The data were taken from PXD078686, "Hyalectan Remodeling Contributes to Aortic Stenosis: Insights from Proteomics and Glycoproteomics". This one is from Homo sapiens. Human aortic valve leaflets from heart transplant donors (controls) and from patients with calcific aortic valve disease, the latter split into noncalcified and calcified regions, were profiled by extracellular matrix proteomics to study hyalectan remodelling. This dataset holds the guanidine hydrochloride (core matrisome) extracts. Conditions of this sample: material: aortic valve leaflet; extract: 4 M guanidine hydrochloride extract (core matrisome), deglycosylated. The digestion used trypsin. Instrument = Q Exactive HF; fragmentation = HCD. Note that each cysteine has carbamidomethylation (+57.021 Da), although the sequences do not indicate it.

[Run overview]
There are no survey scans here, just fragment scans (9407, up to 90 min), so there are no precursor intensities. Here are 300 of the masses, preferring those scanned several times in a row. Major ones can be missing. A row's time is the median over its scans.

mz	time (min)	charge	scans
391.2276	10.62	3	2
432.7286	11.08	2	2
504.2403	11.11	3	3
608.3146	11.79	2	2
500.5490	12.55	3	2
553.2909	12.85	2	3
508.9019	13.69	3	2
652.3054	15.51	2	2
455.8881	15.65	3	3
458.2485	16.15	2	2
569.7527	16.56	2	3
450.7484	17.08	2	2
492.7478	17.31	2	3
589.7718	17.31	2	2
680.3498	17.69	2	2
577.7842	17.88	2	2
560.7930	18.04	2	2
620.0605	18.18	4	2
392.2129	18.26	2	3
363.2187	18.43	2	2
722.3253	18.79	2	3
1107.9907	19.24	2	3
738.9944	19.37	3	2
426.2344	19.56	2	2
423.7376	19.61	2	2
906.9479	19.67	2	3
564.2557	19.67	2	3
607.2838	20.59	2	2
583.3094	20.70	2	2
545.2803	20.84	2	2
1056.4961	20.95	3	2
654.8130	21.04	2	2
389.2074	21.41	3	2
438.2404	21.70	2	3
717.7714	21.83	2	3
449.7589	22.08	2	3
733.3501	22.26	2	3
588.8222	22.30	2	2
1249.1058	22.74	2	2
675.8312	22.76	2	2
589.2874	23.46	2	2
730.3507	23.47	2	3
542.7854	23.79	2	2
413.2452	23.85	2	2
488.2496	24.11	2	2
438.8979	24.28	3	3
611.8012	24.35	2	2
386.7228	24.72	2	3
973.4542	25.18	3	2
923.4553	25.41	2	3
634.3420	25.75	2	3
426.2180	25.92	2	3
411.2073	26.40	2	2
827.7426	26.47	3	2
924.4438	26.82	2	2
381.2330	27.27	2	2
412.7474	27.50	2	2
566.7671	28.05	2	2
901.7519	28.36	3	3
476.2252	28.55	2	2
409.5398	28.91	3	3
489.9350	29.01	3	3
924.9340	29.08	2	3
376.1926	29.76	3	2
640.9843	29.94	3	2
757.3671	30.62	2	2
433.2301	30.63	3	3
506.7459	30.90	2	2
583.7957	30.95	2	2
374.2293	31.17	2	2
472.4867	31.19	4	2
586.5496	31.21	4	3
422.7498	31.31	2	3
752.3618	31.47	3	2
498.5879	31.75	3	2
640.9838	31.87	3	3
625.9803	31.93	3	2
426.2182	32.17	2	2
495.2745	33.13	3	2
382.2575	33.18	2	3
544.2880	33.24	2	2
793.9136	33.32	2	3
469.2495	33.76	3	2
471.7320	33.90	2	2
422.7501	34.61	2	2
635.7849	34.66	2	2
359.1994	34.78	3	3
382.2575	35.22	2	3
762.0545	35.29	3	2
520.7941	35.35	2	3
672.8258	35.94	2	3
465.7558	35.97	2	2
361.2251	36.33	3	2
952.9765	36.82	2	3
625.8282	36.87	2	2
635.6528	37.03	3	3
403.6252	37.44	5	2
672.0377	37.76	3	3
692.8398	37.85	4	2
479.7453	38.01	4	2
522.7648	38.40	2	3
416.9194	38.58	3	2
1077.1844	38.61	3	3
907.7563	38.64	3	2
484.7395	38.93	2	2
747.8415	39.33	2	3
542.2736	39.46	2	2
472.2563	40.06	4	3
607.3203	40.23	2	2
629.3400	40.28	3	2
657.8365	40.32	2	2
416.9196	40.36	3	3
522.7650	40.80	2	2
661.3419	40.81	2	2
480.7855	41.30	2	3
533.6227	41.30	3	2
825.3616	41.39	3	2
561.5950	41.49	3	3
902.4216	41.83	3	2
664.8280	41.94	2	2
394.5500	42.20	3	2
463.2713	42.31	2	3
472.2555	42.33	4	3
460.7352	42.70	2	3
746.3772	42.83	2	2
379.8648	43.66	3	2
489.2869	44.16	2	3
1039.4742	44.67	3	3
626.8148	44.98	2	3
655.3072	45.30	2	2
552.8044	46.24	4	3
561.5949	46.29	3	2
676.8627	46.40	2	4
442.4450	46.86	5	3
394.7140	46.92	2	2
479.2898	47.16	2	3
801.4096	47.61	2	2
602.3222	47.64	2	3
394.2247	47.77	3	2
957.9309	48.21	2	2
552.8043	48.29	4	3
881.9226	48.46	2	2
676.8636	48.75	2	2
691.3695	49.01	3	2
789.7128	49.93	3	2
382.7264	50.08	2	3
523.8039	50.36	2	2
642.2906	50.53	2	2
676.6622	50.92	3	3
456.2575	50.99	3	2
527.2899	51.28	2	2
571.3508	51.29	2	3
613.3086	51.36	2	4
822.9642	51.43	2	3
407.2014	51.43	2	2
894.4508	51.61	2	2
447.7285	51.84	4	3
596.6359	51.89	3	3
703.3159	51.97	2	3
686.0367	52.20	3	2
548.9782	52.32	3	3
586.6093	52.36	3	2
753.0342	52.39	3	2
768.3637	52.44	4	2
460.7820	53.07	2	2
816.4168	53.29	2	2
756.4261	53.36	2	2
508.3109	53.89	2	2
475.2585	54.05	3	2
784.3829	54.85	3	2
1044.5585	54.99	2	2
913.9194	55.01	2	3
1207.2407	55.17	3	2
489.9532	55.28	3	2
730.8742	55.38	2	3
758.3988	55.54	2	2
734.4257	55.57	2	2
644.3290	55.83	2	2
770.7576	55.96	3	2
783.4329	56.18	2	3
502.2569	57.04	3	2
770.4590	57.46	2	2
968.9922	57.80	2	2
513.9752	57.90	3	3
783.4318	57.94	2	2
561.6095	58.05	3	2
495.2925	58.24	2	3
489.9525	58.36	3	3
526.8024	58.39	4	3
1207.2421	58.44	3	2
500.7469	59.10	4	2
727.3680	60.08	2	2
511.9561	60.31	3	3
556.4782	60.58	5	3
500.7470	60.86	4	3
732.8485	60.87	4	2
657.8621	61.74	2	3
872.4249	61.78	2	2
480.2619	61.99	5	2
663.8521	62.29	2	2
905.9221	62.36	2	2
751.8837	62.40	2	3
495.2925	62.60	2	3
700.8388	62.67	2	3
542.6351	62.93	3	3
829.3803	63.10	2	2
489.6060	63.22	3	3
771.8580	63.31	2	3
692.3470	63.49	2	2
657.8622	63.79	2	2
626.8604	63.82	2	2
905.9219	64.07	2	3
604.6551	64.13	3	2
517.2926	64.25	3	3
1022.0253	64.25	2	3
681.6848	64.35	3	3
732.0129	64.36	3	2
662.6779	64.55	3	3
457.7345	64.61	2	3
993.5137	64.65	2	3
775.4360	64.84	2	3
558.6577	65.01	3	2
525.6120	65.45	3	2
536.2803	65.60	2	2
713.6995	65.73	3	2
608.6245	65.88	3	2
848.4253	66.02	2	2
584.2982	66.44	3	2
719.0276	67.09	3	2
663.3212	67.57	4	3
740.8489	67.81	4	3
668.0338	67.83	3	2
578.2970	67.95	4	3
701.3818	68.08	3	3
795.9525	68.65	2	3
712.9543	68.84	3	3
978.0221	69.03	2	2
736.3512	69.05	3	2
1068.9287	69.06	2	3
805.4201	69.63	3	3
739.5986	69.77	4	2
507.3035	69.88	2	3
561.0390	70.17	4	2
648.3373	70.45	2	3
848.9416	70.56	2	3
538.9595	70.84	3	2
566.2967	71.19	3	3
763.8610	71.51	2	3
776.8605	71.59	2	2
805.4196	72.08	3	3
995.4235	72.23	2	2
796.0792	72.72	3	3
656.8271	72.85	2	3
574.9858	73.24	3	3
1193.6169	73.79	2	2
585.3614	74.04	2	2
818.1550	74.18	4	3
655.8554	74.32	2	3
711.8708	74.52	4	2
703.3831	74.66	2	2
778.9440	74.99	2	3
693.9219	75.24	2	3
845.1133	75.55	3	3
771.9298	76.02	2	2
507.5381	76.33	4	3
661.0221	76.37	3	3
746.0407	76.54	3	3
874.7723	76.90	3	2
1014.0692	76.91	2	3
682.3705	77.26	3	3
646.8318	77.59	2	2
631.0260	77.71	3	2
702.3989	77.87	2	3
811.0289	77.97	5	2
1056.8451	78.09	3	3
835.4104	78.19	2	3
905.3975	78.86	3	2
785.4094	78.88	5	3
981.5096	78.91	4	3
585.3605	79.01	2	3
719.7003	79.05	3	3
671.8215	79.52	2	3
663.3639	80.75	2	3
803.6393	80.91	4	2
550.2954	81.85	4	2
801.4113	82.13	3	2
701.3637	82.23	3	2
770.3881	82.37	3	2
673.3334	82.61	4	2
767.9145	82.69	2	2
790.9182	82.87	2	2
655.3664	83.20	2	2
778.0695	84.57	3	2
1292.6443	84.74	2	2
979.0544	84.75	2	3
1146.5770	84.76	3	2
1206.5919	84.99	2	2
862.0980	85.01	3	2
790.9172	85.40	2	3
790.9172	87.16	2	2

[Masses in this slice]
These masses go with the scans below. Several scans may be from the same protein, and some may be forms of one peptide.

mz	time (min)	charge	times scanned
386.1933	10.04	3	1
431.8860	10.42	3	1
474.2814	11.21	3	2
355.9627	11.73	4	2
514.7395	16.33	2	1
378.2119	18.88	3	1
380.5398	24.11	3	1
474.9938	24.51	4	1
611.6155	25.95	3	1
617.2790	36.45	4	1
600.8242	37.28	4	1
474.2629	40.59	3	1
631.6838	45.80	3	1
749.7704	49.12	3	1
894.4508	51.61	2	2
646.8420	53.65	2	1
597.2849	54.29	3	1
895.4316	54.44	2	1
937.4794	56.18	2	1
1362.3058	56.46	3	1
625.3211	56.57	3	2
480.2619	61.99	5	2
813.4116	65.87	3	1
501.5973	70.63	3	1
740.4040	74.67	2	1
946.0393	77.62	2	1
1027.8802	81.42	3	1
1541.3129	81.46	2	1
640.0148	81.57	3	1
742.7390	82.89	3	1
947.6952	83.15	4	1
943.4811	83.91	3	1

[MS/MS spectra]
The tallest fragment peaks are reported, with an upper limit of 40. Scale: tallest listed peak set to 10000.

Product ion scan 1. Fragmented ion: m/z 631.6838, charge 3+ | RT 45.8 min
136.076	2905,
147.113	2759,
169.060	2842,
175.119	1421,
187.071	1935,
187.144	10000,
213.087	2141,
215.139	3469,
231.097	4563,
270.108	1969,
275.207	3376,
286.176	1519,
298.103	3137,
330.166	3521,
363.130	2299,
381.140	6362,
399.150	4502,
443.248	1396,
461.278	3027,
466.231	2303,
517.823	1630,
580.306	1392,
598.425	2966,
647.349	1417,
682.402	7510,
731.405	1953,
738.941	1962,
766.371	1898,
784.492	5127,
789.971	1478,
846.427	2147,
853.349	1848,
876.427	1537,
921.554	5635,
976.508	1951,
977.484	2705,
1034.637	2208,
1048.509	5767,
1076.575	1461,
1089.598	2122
Call: EGETITEVIHGEPIIKK
Confidence in the match: confident, 99%
What each peak is:
187.144: TI-CO internal
682.402: y12++
921.554: y8+
784.492: y7+
231.097: ET internal
399.150: b4-H2O+
330.166: TEV internal
215.139: TI internal
275.207: y2+
298.103: b3-H2O+
461.278: y8++
598.425: y5+
169.060: b2-H2O+
147.113: y1+
1034.637: y9+
213.087: ET-H2O internal
738.941: y13++
187.071: b2+
517.823: y9++
443.248: ITEV internal

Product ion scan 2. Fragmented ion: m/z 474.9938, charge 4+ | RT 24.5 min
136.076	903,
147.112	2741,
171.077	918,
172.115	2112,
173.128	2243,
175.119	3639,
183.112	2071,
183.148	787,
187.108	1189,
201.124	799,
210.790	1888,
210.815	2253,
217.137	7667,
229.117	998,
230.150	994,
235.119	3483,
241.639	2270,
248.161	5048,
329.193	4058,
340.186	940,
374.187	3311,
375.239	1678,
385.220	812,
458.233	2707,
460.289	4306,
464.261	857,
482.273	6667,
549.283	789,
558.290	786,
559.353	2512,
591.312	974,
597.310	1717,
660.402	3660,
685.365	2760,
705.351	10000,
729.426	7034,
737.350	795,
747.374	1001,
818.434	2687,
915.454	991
Call: VDTKPLEESSTLDPHTK
Confidence in the match: probable, 90%
What each peak is:
482.273: y4+
248.161: y2+
147.112: y1+
241.639: y4++
597.310: y5+
187.108: a2+
230.150: y2-H2O+
340.186: PLE internal
464.261: y4-H2O+
385.220: y3+

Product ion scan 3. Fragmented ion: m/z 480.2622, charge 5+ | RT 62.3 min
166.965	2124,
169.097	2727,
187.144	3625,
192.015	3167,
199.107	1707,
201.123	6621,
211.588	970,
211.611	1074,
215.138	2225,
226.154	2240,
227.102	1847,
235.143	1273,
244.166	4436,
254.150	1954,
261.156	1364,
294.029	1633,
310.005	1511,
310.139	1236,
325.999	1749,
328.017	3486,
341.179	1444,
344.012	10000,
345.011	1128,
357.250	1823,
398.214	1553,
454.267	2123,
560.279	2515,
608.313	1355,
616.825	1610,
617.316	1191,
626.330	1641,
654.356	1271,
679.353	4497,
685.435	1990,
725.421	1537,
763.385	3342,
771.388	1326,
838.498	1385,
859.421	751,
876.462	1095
Call: LTGIPKDLPETLNELHLDHNK
Confidence in the match: confident, 99%
What each peak is:
244.166: a3+
187.144: a2+
763.385: y6+
560.279: y9++
215.138: b2+
454.267: IPKD internal
254.150: b3-H2O+
626.330: y5+
616.825: y10++
398.214: y3+
725.421: b7+
341.179: PKD internal
838.498: b8+
261.156: y2+
608.313: y5-H2O+
771.388: y13-H2O++
876.462: y7+

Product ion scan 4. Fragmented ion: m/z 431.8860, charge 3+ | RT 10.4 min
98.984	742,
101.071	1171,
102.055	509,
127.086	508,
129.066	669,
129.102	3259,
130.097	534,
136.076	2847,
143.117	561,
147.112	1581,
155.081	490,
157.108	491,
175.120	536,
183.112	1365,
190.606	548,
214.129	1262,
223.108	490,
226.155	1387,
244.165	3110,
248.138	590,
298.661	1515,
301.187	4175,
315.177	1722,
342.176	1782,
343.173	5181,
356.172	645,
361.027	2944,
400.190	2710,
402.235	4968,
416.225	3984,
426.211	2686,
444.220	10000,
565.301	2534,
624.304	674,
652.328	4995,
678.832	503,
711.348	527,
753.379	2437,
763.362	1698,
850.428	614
Call: RGETPTSYTGPK
Confidence in the match: confident, 99%
What each peak is:
444.220: b4+
343.173: b3+
652.328: y6+
402.235: y4+
301.187: y3+
416.225: a4+
129.102: y1-H2O+
244.165: y2+
136.076: Imm-Y
426.211: parent-NH3+++
565.301: y5+
753.379: y7+
315.177: a3+
147.112: y1+
226.155: y2-H2O+
214.129: b2+
624.304: b6-H2O+
356.172: b7-H2O++
850.428: y8+
711.348: b7-H2O+
102.055: Imm-E
127.086: GP-CO internal
155.081: GP internal

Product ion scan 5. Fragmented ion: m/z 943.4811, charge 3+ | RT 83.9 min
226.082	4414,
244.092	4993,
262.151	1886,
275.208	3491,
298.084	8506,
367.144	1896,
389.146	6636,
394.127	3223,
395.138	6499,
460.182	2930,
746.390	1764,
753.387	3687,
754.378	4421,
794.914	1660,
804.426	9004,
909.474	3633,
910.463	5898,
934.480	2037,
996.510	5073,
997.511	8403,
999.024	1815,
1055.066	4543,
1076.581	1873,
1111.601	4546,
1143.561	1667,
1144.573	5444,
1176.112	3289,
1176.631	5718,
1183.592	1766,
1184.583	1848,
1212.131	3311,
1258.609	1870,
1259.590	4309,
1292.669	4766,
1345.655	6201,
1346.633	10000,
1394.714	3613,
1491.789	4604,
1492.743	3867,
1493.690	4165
Call: ENYAELLEDAFLKN(deam)VTAQICIDKK via the M+2 peak
Confidence in the match: possible, 55%
Other possibilities: none of these, possible, 45%
What each peak is:
997.511: y17++
389.146: b3-H2O+
244.092: b2+
226.082: b2-H2O+
275.208: y2+
460.182: b4-H2O+
1076.581: y9+

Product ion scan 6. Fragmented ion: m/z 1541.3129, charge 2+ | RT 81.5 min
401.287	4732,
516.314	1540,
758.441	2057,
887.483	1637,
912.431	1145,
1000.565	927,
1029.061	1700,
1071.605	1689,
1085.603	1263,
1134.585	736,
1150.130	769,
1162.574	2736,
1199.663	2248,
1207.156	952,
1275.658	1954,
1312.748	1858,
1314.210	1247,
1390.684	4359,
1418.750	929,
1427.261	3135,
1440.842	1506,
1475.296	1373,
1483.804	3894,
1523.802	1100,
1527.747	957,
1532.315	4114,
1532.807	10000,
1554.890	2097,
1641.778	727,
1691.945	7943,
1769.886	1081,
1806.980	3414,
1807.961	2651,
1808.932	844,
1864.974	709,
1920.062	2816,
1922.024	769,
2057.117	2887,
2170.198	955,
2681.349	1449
Call: DLPETLNELHLDHNKIQAIELEDLLR
Confidence in the match: confident, 99%
What each peak is:
1532.807: parent-NH3++
1691.945: y14+
401.287: y3+
1390.684: b12+
1532.315: parent-H2O++
1483.804: y25++
1806.980: y15+
1427.261: y24++
2057.117: y17+
1920.062: y16+
1162.574: b10+
1199.663: y10+
1554.890: y13+
758.441: y6+
1275.658: b11+
1312.748: y11+
1029.061: y17++
1071.605: y9+
887.483: y7+
516.314: y4+
1440.842: y12+
2681.349: b23+
1475.296: y25-NH3++
1085.603: y18++
1314.210: y22++
912.431: b8+
1769.886: b15+
1527.747: b13+
2170.198: y18+
1207.156: y20++
1418.750: y24-NH3++
1000.565: y8+
1150.130: y19++
1134.585: a10+
1641.778: b14+

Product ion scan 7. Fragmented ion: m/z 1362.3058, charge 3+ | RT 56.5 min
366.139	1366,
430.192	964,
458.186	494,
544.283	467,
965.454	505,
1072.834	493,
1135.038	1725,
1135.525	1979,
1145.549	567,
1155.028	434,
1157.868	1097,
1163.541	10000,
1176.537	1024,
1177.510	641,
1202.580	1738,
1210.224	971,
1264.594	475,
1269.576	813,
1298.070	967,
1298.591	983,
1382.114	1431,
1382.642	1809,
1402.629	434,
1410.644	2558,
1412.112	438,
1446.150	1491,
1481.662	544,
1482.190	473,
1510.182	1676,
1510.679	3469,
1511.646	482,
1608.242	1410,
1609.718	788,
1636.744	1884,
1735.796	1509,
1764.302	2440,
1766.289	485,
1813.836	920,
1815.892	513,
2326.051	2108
Call: not identified

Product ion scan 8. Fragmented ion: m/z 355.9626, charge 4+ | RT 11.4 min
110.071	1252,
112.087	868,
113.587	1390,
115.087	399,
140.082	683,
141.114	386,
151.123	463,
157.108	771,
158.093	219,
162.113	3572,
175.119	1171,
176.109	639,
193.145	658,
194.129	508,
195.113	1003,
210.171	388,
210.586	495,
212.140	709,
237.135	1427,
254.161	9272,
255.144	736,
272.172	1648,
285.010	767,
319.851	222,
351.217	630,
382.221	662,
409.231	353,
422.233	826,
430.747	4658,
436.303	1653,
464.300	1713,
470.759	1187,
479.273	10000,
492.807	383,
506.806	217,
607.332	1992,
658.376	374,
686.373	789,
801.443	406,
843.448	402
Call: RPPLPPRPTHPR
Confidence in the match: confident, 99%
What each peak is:
479.273: y8++
254.161: b2+
430.747: y7++
607.332: y5+
464.300: b4+
436.303: a4+
272.172: y2+
237.135: b2-NH3+
110.071: Imm-H
470.759: y8-NH3++
175.119: y1+
195.113: PP internal
112.087: Imm-R-NH3
422.233: y7-NH3++
686.373: PPRPTH internal
157.108: y1-H2O+
255.144: y2-NH3+
382.221: y6++
176.109: b3++
351.217: b3+
409.231: y3+
319.851: y8+++
158.093: y1-NH3+
506.806: b9++

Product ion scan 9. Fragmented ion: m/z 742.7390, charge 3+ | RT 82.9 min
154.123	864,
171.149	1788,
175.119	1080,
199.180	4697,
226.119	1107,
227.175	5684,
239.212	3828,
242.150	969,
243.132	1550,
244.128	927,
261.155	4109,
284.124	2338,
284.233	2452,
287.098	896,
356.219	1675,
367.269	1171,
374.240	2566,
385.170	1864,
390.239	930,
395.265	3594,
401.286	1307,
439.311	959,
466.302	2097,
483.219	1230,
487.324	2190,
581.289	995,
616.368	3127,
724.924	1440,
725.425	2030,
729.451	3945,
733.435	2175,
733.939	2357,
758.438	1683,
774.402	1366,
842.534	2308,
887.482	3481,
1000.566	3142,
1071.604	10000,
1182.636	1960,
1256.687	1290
Call: LLYPADTPVGNDQLLEILNK
Confidence in the match: confident, 99%
What each peak is:
227.175: b2+
199.180: a2+
261.155: y2+
729.451: y6+
616.368: y5+
374.240: y3+
284.124: PAD internal
842.534: y7+
487.324: y4+
1182.636: y10-NH3+
385.170: PADT internal
356.219: LLE internal
774.402: b7+
1256.687: y11+
483.219: PVGND internal
581.289: PADTPV internal
390.239: b3+
244.128: y2-NH3+
287.098: GND internal

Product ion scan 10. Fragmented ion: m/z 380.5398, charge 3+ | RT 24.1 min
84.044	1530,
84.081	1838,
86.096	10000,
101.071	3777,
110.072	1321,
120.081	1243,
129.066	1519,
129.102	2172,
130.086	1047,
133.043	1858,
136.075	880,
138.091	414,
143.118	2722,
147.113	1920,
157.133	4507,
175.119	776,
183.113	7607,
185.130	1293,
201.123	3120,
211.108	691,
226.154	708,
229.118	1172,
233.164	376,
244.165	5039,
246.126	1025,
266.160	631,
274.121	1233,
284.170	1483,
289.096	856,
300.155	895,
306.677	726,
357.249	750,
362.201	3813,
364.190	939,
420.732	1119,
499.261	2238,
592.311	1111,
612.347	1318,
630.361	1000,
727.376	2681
Call: EVALDLSQHK
Confidence in the match: confident, 99%
What each peak is:
86.096: Imm-L/I
101.071: Imm-Q
201.123: a2+
727.376: y6+
499.261: y4+
129.102: y1-H2O+
147.113: y1+
84.081: Imm-K-NH3
84.044: Imm-E-H2O
284.170: y2+
110.072: Imm-H
612.347: y5+
229.118: b2+
420.732: y7++
130.086: y1-NH3+
364.190: y6++
300.155: b3+
306.677: y5++
211.108: b2-H2O+
266.160: y2-H2O+

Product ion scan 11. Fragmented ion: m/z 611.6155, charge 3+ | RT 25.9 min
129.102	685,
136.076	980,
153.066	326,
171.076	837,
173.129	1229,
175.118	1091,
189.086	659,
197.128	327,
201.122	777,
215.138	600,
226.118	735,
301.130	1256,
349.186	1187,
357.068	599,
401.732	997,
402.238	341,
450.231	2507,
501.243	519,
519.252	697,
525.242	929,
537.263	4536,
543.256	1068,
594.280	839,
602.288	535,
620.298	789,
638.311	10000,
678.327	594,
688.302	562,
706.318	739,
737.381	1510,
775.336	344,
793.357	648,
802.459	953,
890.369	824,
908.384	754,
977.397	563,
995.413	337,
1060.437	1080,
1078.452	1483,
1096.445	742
Call: ELYHYSDSTVTSTSSR
Confidence in the match: confident, 99%
What each peak is:
638.311: y6+
537.263: y5+
450.231: y4+
737.381: y7+
1078.452: b9-H2O+
301.130: YH internal
173.129: TV-CO internal
349.186: y3+
175.118: y1+
543.256: b4+
136.076: Imm-Y
525.242: b4-H2O+
171.076: ST-H2O internal
890.369: b7-H2O+
620.298: y6-H2O+
201.122: TV internal
908.384: b7+
1096.445: b9+
706.318: b5+
519.252: y5-H2O+
189.086: ST internal
793.357: b6+
215.138: a2+
678.327: a5+
977.397: b8-H2O+
688.302: b5-H2O+
775.336: b6-H2O+
995.413: b8+

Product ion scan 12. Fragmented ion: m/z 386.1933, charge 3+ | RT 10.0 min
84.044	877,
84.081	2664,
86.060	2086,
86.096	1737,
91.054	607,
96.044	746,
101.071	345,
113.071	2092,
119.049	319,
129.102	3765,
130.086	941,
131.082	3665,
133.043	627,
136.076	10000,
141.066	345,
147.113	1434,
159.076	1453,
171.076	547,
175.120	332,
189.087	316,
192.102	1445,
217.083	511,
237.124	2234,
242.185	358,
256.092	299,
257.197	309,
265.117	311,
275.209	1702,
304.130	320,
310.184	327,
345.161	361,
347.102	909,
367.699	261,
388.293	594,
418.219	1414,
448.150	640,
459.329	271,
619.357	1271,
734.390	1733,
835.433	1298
Call: GTYTDCAIKK
Confidence in the match: confident, 99%
What each peak is:
136.076: Imm-Y
129.102: y1-H2O+
131.082: a2+
84.081: Imm-K-NH3
237.124: TY-CO internal
86.096: Imm-L/I
734.390: y6+
275.209: y2+
159.076: b2+
147.113: y1+
418.219: y7++
835.433: y7+
619.357: y5+
130.086: y1-NH3+
347.102: DCA internal
448.150: TDCA internal
133.043: Imm-C(cam)
388.293: y3+
217.083: TD internal
345.161: CAI internal
242.185: IK internal
141.066: b2-H2O+
310.184: y5++
304.130: b3-H2O+
189.087: TD-CO internal
265.117: TY internal
257.197: y2-H2O+
459.329: y4+
367.699: y6++

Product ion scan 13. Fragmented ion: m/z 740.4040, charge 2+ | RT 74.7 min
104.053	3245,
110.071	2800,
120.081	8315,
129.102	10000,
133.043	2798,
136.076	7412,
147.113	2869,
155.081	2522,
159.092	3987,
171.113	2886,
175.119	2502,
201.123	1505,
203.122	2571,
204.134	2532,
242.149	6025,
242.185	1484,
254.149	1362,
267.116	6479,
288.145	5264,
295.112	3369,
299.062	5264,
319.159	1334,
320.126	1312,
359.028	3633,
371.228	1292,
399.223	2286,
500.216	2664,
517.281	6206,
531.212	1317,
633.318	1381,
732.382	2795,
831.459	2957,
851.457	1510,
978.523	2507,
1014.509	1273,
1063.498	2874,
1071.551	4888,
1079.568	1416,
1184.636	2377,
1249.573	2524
Call: VAN(deam)LTFVVNSLDGK via the M+2 peak
Confidence in the match: probable, 90%
What each peak is:
129.102: y1-H2O+
120.081: Imm-F
831.459: y8+
171.113: b2+
147.113: y1+
732.382: y7+
204.134: y2+
978.523: y9+
399.223: b4+
1079.568: y10+
633.318: y6+
319.159: y3+
371.228: a4+

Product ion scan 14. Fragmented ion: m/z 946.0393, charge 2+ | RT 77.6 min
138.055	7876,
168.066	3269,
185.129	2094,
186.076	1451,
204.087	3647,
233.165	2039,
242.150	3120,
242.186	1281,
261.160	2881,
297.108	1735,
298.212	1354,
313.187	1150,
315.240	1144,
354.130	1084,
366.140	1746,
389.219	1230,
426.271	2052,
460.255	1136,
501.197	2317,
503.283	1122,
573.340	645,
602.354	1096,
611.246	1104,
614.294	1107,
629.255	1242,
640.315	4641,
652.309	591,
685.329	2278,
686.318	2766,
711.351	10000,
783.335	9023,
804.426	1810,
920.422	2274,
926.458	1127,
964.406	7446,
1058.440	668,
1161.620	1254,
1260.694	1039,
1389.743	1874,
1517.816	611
Call: IFLKEVN(deam)DTLLVNELK via the M+2 peak
Confidence in the match: possible, 50%
Other possibilities: IFLKEVNDTLLVNELK via the M+3 peak, unlikely, 10%; none of these, possible, 40%
What each peak is, assuming the first:
261.160: b2+
233.165: a2+
242.186: y2-H2O+
503.283: y4+
602.354: y5+

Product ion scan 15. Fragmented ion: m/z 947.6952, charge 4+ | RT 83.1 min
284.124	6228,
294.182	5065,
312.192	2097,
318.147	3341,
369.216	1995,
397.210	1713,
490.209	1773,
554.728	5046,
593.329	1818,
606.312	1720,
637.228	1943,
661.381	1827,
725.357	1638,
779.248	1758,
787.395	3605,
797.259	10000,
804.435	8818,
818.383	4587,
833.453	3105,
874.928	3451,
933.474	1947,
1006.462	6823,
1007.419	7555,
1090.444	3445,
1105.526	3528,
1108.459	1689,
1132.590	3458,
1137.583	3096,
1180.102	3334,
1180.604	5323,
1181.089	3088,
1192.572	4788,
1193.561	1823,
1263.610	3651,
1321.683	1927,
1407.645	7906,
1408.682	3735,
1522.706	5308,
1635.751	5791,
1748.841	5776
Call: CPDYTCPITFSSPADITILLDGSASVGSHNFDTTK
Confidence in the match: probable, 90%
What each peak is:
797.259: b6+
1407.645: y14+
1006.462: y9+
284.124: PAD internal
1635.751: y16+
1748.841: y17+
1180.604: y23++ isotope
1522.706: y15+
294.182: PIT-H2O internal
1192.572: y11+
818.383: y16++
1263.610: y12+
1105.526: y10+
874.928: y17++
1090.444: b9-H2O+
1180.102: y23++
312.192: PIT internal
637.228: b5+
779.248: b6-H2O+
397.210: PADI internal
1108.459: b9+
725.357: y6+

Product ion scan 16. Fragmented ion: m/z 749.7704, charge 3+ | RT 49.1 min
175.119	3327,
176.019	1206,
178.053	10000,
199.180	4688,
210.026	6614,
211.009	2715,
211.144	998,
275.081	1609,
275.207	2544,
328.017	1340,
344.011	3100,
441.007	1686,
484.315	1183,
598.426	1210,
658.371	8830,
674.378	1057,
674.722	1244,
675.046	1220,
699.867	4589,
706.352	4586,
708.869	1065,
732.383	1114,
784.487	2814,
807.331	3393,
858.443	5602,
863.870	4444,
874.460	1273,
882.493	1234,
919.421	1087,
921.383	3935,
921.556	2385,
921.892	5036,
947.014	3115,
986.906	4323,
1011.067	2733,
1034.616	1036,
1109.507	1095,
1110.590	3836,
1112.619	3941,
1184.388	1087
Against scan 1, this peptide measures about 354.26 Da heavier. Recurring here: scan 1's y2+, y5+, y7+, y8+ and y9+.
Call: LIKEGETITEVIHGEPIIKK
Confidence in the match: probable, 90%
What each peak is:
199.180: a2+
947.014: y17++
784.487: y7+
1011.067: y18++
275.207: y2+
921.556: y8+
882.493: y16++
598.426: y5+
484.315: b4+
674.378: y18+++
1034.616: y9+

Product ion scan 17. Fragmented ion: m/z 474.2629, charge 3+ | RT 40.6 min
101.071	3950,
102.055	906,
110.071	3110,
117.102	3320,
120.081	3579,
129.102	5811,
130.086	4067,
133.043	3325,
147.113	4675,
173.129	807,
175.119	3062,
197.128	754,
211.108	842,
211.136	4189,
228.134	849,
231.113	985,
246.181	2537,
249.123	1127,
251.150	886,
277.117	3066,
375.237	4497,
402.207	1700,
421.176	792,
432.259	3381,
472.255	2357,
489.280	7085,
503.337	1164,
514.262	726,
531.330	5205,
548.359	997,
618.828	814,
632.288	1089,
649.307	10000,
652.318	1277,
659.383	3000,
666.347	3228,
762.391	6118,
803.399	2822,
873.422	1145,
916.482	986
Call: KFVGVQLCNSLR
Confidence in the match: confident, 99%
What each peak is:
649.307: y5+
489.280: y4+
762.391: y6+
531.330: b5+
375.237: b3+
101.071: Imm-Q
120.081: Imm-F
432.259: b4+
133.043: Imm-C(cam)
175.119: y1+
659.383: b6+
472.255: y4-NH3+
873.422: y7-NH3+
632.288: y5-NH3+
228.134: VQ internal

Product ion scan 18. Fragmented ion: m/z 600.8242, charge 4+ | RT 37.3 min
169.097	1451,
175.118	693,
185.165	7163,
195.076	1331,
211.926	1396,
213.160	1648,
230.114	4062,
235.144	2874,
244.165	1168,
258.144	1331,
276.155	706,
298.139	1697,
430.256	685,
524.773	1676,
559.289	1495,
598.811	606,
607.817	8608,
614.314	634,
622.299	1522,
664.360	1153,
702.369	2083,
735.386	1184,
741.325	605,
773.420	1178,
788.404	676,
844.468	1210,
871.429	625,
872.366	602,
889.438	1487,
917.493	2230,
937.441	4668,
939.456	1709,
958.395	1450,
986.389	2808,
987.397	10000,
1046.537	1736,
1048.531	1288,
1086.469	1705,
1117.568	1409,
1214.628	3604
Call: TQLAKN(deam)ETLALPAESKTPEVEK via the M+2 peak
Confidence in the match: likely, 80%
Other possibilities: TQLAKNETLALPAESKTPEVEK via the M+3 peak, unlikely, 10%
What each peak is, assuming the first:
607.817: y11++
230.114: b2+
1214.628: y11+
917.493: y8+
702.369: y6+
1046.537: y9+
298.139: PAE internal
559.289: y10++
1117.568: y10+
258.144: y2-H2O+
664.360: y12++
276.155: y2+
614.314: PAESKT internal
598.811: y11-H2O++

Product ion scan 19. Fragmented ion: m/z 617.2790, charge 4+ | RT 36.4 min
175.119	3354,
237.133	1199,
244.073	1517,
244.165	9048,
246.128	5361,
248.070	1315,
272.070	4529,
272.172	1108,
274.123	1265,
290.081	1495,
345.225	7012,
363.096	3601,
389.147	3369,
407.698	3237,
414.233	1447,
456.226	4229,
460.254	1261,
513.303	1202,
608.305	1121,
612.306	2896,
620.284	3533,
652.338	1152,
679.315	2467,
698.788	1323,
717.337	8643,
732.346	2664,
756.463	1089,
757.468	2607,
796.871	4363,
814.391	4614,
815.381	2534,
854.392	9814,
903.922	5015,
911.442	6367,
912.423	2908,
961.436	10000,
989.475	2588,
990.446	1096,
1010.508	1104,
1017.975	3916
Call: AAECLDVDECHRVPPPCDLGR
Confidence in the match: confident, 99%
What each peak is:
961.436: y16++
854.392: y14++
717.337: y6+
345.225: y3+
911.442: y8+
246.128: CL-CO internal
903.922: y15++
814.391: y7+
272.070: EC-H2O internal
796.871: y13++
456.226: y8++
1017.975: y17++
620.284: y5+
389.147: CLD internal
175.119: y1+
407.698: y7++
732.346: y12++
290.081: EC internal
274.123: CL internal
460.254: y4+
652.338: y11++
1010.508: y9+

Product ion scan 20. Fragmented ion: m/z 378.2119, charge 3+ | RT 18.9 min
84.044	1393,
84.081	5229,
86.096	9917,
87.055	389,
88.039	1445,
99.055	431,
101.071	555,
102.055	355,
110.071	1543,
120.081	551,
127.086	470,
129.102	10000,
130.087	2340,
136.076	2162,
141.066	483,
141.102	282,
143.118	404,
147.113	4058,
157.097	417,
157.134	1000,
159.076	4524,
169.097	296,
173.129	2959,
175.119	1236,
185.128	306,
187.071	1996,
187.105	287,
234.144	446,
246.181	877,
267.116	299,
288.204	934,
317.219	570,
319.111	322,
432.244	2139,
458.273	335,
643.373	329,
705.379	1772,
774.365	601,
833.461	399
Call: DALKSSVDAVK
Confidence in the match: confident, 99%
What each peak is:
129.102: y1-H2O+
86.096: Imm-L/I
84.081: Imm-K-NH3
159.076: a2+
147.113: y1+
130.087: y1-NH3+
432.244: y4+
187.071: b2+
705.379: y7+
88.039: a1+
157.134: AL-CO internal
246.181: y2+
317.219: y3+
185.128: AL internal

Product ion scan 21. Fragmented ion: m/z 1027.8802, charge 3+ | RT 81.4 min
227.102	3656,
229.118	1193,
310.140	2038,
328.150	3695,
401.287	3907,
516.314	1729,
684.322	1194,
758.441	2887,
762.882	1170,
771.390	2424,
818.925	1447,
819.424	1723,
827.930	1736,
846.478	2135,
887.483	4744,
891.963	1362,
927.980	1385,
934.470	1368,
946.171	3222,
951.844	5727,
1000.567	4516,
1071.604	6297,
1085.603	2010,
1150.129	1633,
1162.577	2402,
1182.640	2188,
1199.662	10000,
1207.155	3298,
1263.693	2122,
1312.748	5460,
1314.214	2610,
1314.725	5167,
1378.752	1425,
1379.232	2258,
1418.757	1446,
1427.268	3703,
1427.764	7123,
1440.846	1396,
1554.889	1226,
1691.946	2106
The same neutral mass as scan 6, in a different charge state and at about the same time. The peaks in common include that scan's y12+, y13+, y14+, y18++, y19++, y20++, y22++ and y24++.
Call: DLPETLNELHLDHNKIQAIELEDLLR
Confidence in the match: confident, 99%
What each peak is:
1199.662: y10+
1427.764: y24++ isotope
1071.604: y9+
951.844: y24+++
1312.748: y11+
1314.725: y22++ isotope
887.483: y7+
1000.567: y8+
401.287: y3+
1427.268: y24++
328.150: PET internal
227.102: PE internal
1207.155: y20++
758.441: y6+
1314.214: y22++
1162.577: b10+
1182.640: y10-NH3+
846.478: y14++
1263.693: y21++
1691.946: y14+
310.140: PET-H2O internal
1085.603: y18++
516.314: y4+
1150.129: y19++
1418.757: y24-NH3++
1440.846: y12+
1554.889: y13+
684.322: PETLNE internal
229.118: b2+

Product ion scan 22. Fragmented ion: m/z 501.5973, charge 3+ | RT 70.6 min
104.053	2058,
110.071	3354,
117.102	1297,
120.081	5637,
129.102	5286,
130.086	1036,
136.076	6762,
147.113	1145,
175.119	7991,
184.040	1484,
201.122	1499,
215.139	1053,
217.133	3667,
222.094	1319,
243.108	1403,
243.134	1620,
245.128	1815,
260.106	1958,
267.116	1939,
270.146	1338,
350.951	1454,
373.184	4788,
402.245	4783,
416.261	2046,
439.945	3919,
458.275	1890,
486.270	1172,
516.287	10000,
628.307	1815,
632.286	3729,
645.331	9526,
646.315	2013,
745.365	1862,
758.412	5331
Call: VCPFAGILENGAVR
Confidence in the match: confident, 99%
What each peak is:
516.287: y5+
645.331: y6+
175.119: y1+
120.081: Imm-F
758.412: y7+
373.184: PFAG internal
402.245: y4+
632.286: b6+
217.133: PF-CO internal
260.106: b2+
745.365: b7+
245.128: PF internal
628.307: y6-NH3+
243.134: LE internal
243.108: NGA internal
486.270: PFAGI internal
215.139: LE-CO internal

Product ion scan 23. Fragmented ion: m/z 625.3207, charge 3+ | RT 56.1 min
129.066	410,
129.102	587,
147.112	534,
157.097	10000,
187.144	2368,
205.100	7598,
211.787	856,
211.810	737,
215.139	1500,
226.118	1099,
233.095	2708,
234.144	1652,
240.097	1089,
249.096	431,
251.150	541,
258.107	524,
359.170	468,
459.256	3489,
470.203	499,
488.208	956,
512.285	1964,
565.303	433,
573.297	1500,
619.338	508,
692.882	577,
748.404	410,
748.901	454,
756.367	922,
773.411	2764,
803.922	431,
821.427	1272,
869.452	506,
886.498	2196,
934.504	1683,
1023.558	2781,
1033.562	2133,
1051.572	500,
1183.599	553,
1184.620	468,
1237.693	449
Call: TMEQFTIHLTVNPQSK
Confidence in the match: confident, 99%
What each peak is:
205.100: a2+
459.256: y4+
1023.558: y9+
773.411: y7+
233.095: b2+
187.144: TI-CO internal
886.498: y8+
512.285: y9++
234.144: y2+
215.139: TI internal
573.297: y5+
821.427: y14++
226.118: PQ internal
240.097: EQ-H2O internal
129.102: y1-H2O+
692.882: y12++
251.150: IH internal
147.112: y1+
258.107: EQ internal
748.901: y13-NH3++ isotope
1237.693: y11+
748.404: y13-NH3++

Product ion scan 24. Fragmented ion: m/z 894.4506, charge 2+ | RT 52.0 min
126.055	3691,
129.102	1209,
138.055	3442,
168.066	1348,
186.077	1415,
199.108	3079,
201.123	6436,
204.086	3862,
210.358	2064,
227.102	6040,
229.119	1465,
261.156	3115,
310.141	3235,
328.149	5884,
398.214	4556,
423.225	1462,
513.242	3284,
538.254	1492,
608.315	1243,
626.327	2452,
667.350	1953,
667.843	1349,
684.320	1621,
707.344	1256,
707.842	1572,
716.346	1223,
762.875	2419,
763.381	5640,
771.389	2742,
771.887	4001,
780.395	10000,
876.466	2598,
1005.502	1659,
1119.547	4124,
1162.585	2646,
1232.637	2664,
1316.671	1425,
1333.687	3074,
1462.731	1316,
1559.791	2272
Against scan 3, this peptide measures about 609.39 Da lighter. Shared peaks include that scan's y2+, y3+, y5+, y6+ and y7+.
Call: DLPETLNELHLDHNK
Confidence in the match: confident, 99%
What each peak is:
780.395: y13++
201.123: a2+
227.102: PE internal
328.149: PET internal
763.381: y6+
398.214: y3+
1119.547: y9+
771.887: y13-NH3++
513.242: y4+
310.141: PET-H2O internal
261.156: y2+
199.108: PE-CO internal
1333.687: y11+
771.389: y13-H2O++
1232.637: y10+
1162.585: b10+
876.466: y7+
626.327: y5+
1559.791: y13+
667.350: y11++
1005.502: y8+
684.320: PETLNE internal
538.254: b5-H2O+
229.119: b2+
1316.671: y11-NH3+
1462.731: y12+
608.315: y5-H2O+
129.102: y1-H2O+

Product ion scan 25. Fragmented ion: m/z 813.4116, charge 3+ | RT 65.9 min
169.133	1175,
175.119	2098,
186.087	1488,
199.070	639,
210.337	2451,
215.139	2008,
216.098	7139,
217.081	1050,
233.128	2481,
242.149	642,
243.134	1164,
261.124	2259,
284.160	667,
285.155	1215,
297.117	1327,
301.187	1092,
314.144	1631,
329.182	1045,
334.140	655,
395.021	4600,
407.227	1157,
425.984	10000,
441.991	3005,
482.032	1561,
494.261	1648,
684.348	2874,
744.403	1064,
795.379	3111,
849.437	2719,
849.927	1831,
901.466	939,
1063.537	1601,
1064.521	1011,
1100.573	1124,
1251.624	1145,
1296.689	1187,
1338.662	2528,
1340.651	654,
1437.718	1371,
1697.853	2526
Call: TNIQGQVPYVSAN(deam)FTAHISPYK via the M+2 peak
Confidence in the match: likely, 70%
Other possibilities: TNIQGQVPYVSANFTAHISPYK via the M+3 peak, unlikely, 10%; TNIQGQ(deam)VPYVSANFTAHISPYK via the M+2 peak, unlikely, 5%; none of these, unlikely, 15%
What each peak is, assuming the first:
216.098: b2+
494.261: y4+
314.144: QGQ internal
285.155: GQV internal
407.227: y3+
1100.573: b10+
301.187: a3+
744.403: y6+
329.182: b3+
334.140: AN(deam)F internal
199.070: b2-NH3+

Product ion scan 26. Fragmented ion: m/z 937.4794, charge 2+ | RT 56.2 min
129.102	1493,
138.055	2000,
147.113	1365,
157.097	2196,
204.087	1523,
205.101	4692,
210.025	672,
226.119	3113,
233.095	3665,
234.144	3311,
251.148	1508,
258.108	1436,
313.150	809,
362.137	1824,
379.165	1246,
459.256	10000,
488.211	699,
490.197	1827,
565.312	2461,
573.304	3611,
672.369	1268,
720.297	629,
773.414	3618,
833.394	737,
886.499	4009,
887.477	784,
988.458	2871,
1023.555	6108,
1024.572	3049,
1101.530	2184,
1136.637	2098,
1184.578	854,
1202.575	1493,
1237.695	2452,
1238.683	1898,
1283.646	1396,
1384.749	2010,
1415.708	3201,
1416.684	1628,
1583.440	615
The same neutral mass as scan 23, in a different charge state and at about the same time. The peaks in common include that scan's y1+, y2+, y4+, y5+, y7+, y8+, y9+ and y11+.
Call: TMEQFTIHLTVNPQSK
Confidence in the match: confident, 99%
What each peak is:
459.256: y4+
1023.555: y9+
205.101: a2+
886.499: y8+
233.095: b2+
773.414: y7+
573.304: y5+
234.144: y2+
1415.708: b12+
226.119: PQ internal
988.458: b8+
1237.695: y11+
1101.530: b9+
1136.637: y10+
1384.749: y12+
490.197: b4+
362.137: b3+
251.148: IH internal
129.102: y1-H2O+
1202.575: b10+
258.108: EQ internal
1283.646: b11-H2O+
147.113: y1+
672.369: y6+
1184.578: b10-H2O+
313.150: PQS internal
833.394: b7-H2O+
720.297: b6-H2O+

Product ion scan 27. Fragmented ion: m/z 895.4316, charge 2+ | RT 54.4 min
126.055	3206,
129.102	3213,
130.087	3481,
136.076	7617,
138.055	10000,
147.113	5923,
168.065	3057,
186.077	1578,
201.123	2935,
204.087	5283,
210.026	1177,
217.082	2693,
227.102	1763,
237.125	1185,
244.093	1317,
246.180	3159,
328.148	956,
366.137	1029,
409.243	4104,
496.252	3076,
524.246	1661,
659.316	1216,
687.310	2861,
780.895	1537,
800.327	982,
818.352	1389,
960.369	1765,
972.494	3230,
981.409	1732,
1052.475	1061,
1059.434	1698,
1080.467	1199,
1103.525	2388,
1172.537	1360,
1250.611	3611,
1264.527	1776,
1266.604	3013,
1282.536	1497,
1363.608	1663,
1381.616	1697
Call: SELGHYMYVDSVYVK
Confidence in the match: confident, 99%
What each peak is:
136.076: Imm-Y
147.113: y1+
409.243: y3+
130.087: y1-NH3+
972.494: y8+
129.102: y1-H2O+
246.180: y2+
496.252: a5+
1266.604: y10+
687.310: b6+
217.082: b2+
1103.525: y9+
1264.527: b11-H2O+
981.409: b8+
1381.616: b12+
1363.608: b12-H2O+
524.246: b5+
1282.536: b11+
818.352: b7+
659.316: a6+
1080.467: b9+
800.327: b7-H2O+

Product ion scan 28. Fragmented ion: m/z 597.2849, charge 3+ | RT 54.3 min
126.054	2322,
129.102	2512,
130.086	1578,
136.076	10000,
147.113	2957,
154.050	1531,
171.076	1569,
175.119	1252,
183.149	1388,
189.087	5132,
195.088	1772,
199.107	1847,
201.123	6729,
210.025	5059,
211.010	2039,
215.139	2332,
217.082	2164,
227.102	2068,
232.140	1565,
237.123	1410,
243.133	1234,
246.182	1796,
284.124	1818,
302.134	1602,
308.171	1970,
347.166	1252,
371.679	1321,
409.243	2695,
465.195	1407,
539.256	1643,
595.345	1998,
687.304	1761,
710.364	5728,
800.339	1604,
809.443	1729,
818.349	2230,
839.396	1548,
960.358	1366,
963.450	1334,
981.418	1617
The same neutral mass as scan 27, at another charge and at about the same time. Recurring here: that scan's b2+, b6+, b7+, b8+, y1+, y2+ and y3+.
Call: SELGHYMYVDSVYVK
Confidence in the match: confident, 99%
What each peak is:
136.076: Imm-Y
710.364: y6+
189.087: a2+
147.113: y1+
409.243: y3+
129.102: y1-H2O+
215.139: EL-CO internal
818.349: b7+
217.082: b2+
595.345: y5+
308.171: LGH internal
284.124: VDS-H2O internal
246.182: y2+
195.088: GH internal
687.304: b6+
809.443: y7+
981.418: b8+
800.339: b7-H2O+
302.134: VDS internal
130.086: y1-NH3+
465.195: YVDS internal
243.133: EL internal

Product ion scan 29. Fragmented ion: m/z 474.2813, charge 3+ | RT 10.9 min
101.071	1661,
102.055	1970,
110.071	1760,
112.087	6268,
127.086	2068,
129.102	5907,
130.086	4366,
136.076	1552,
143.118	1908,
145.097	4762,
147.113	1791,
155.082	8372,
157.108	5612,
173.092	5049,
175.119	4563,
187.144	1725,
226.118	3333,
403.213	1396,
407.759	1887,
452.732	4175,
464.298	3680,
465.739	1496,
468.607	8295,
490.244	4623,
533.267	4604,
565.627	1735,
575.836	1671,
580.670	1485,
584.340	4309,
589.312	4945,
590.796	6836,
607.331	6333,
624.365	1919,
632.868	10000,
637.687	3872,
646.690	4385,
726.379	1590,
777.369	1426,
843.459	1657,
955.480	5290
Same neutral mass as scan 8, in a different charge state. Recurring here: that scan's b4+, y1+ and y5+.
Call: RPPLPPRPTHPR
Confidence in the match: probable, 90%
What each peak is:
632.868: y11++
468.607: parent-NH3+++
607.331: y5+
112.087: Imm-R-NH3
157.108: y1-H2O+
175.119: y1+
584.340: y10++
464.298: b4+
407.759: b7++
110.071: Imm-H
843.459: y7-NH3+
Probably co-isolated: ATAPQTQHVSPMR (3+, m/z 475.24): b2+ 173.092, y3+ 403.213, y4+ 490.244, y5+ 589.312, y8+ 955.480

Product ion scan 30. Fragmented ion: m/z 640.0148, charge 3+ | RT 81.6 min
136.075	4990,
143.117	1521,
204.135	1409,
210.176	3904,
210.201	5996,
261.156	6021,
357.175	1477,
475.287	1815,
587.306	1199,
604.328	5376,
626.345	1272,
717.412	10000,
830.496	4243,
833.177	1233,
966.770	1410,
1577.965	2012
Call: VGLNELYNGQILETIGGK
Confidence in the match: probable, 90%
What each peak is:
717.412: y7+
261.156: y3+
604.328: y6+
136.075: Imm-Y
830.496: y8+
475.287: y5+
357.175: LNE internal
204.135: y2+
626.345: b6+
587.306: y6-NH3+

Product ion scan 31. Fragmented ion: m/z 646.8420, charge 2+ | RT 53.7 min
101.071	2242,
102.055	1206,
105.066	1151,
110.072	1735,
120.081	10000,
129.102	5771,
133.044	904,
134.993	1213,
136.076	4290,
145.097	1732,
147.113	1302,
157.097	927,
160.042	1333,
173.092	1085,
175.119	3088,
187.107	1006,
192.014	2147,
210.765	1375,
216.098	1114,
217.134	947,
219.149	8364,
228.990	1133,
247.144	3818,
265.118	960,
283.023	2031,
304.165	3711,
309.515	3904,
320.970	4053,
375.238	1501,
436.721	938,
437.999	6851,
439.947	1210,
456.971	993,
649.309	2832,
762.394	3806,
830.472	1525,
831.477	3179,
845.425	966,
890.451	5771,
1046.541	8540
Against scan 17, this peptide measures about 128.10 Da lighter. Shared peaks include scan 17's y1+, y5+ and y6+. Shifted by that mass: that scan's b3+ to 247.144 (b2+ here), b4+ to 304.165 (b3+ here).
Call: FVGVQLCNSLR
Confidence in the match: confident, 99%
What each peak is:
120.081: Imm-F
1046.541: y9+
219.149: a2+
129.102: VG-CO internal
890.451: y7+
247.144: b2+
762.394: y6+
304.165: b3+
175.119: y1+
649.309: y5+
101.071: Imm-Q
375.238: y3+
436.721: y7-H2O++
157.097: VG internal
133.044: Imm-C(cam)

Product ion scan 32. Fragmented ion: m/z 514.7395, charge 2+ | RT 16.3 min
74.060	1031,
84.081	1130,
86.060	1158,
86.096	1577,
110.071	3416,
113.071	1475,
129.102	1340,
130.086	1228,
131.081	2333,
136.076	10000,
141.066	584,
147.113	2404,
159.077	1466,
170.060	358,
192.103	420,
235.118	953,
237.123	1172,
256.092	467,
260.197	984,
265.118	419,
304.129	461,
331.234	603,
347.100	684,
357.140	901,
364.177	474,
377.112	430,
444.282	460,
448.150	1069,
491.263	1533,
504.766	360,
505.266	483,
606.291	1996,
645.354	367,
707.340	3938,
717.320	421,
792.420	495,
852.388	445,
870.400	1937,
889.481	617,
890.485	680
Relative to scan 12, the neutral mass is about 128.09 Da lighter. The peaks in common include that scan's b2+ and y1+. Shifted by that mass: that scan's y3+ to 260.197 (y2+ here), y4+ to 331.234 (y3+ here), y5+ to 491.263 (y4+ here), y6+ to 606.291 (y5+ here), y7+ to 707.340 (y6+ here).
Call: GTYTDCAIK
Confidence in the match: confident, 99%
What each peak is:
136.076: Imm-Y
707.340: y6+
147.113: y1+
131.081: a2+
606.291: y5+
870.400: y7+
86.096: Imm-L/I
491.263: y4+
159.077: b2+
129.102: y1-H2O+
130.086: y1-NH3+
237.123: TY-CO internal
84.081: Imm-K-NH3
448.150: TDCA internal
74.060: Imm-T
260.197: y2+
347.100: DCA internal
331.234: y3+
141.066: b2-H2O+
304.129: b3-H2O+
852.388: y7-H2O+
377.112: TDC internal
265.118: TY internal

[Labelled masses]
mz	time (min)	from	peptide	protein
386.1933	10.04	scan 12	GTYTDCAIKK	COL6A1
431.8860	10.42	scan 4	RGETPTSYTGPK	MAMDC2
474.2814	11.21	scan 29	RPPLPPRPTHPR	ABI3BP
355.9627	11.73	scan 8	RPPLPPRPTHPR	ABI3BP
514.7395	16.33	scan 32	GTYTDCAIK	COL6A1
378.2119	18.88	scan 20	DALKSSVDAVK	COL6A1
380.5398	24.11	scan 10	EVALDLSQHK	QSOX1
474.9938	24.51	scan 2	VDTKPLEESSTLDPHTK	NID2
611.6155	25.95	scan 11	ELYHYSDSTVTSTSSR	NID2
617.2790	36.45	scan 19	AAECLDVDECHRVPPPCDLGR	LTBP4
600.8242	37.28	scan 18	TQLAKN(deam)ETLALPAESKTPEVEK via the M+2 peak (uncertain)	ABI3BP
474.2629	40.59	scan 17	KFVGVQLCNSLR	ABI3BP
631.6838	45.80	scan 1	EGETITEVIHGEPIIKK	POSTN
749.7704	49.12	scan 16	LIKEGETITEVIHGEPIIKK	POSTN
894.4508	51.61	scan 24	DLPETLNELHLDHNK	BGN
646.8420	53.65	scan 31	FVGVQLCNSLR	ABI3BP
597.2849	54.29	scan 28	SELGHYMYVDSVYVK	MAMDC2
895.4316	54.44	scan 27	SELGHYMYVDSVYVK	MAMDC2
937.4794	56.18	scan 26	TMEQFTIHLTVNPQSK	ITIH1
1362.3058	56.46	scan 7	no label	-
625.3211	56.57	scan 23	TMEQFTIHLTVNPQSK	ITIH1
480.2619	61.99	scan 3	LTGIPKDLPETLNELHLDHNK	BGN
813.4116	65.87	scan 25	TNIQGQVPYVSAN(deam)FTAHISPYK via the M+2 peak (uncertain)	NID2
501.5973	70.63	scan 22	VCPFAGILENGAVR	APOH
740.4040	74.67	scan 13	VAN(deam)LTFVVNSLDGK via the M+2 peak	FGL2
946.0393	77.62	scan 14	IFLKEVN(deam)DTLLVNELK via the M+2 peak (uncertain)	POSTN, if the peptide is right
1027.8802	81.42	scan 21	DLPETLNELHLDHNKIQAIELEDLLR	BGN
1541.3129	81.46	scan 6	DLPETLNELHLDHNKIQAIELEDLLR	BGN
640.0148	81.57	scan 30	VGLNELYNGQILETIGGK	POSTN
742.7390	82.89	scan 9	LLYPADTPVGNDQLLEILNK	POSTN
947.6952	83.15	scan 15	CPDYTCPITFSSPADITILLDGSASVGSHNFDTTK	COL6A1
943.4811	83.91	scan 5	ENYAELLEDAFLKN(deam)VTAQICIDKK via the M+2 peak (uncertain)	COL6A1, if the peptide is right

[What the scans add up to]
- Scans 1, 9, 16 and 30: 4 peptides of Periostin (POSTN, Q15063). These scans cover residues 438-455, 627-646 and 713-732 of its 836 residues. Scan 14 may belong here too.
- Scans 2, 11 and 25: 3 peptides of Nidogen-2 (NID2, Q14112). These scans cover residues 350-366 and 646-683 of its 1375 residues.
- Scans 3, 6, 21 and 24: 3 peptides of Biglycan (BGN, P21810). These scans cover residues 220-251 of its 368 residues.
- Scans 4, 27 and 28: 2 peptides of MAM domain-containing protein 2 (MAMDC2, Q7Z304). These scans cover residues 212-226 and 532-543 of its 686 residues.
- Scans 8, 17, 18, 29 and 31: 4 peptides of Target of Nesh-SH3 (ABI3BP, Q7Z7G0). These scans cover residues 301-322, 699-710 and 968-979 of its 1068 residues.
- Scans 12, 15, 20 and 32: 4 peptides of Collagen alpha-1(VI) chain (COL6A1, P12109). These scans cover residues 111-121, 126-135 and 815-849 of its 1028 residues. Scan 5 may belong here too.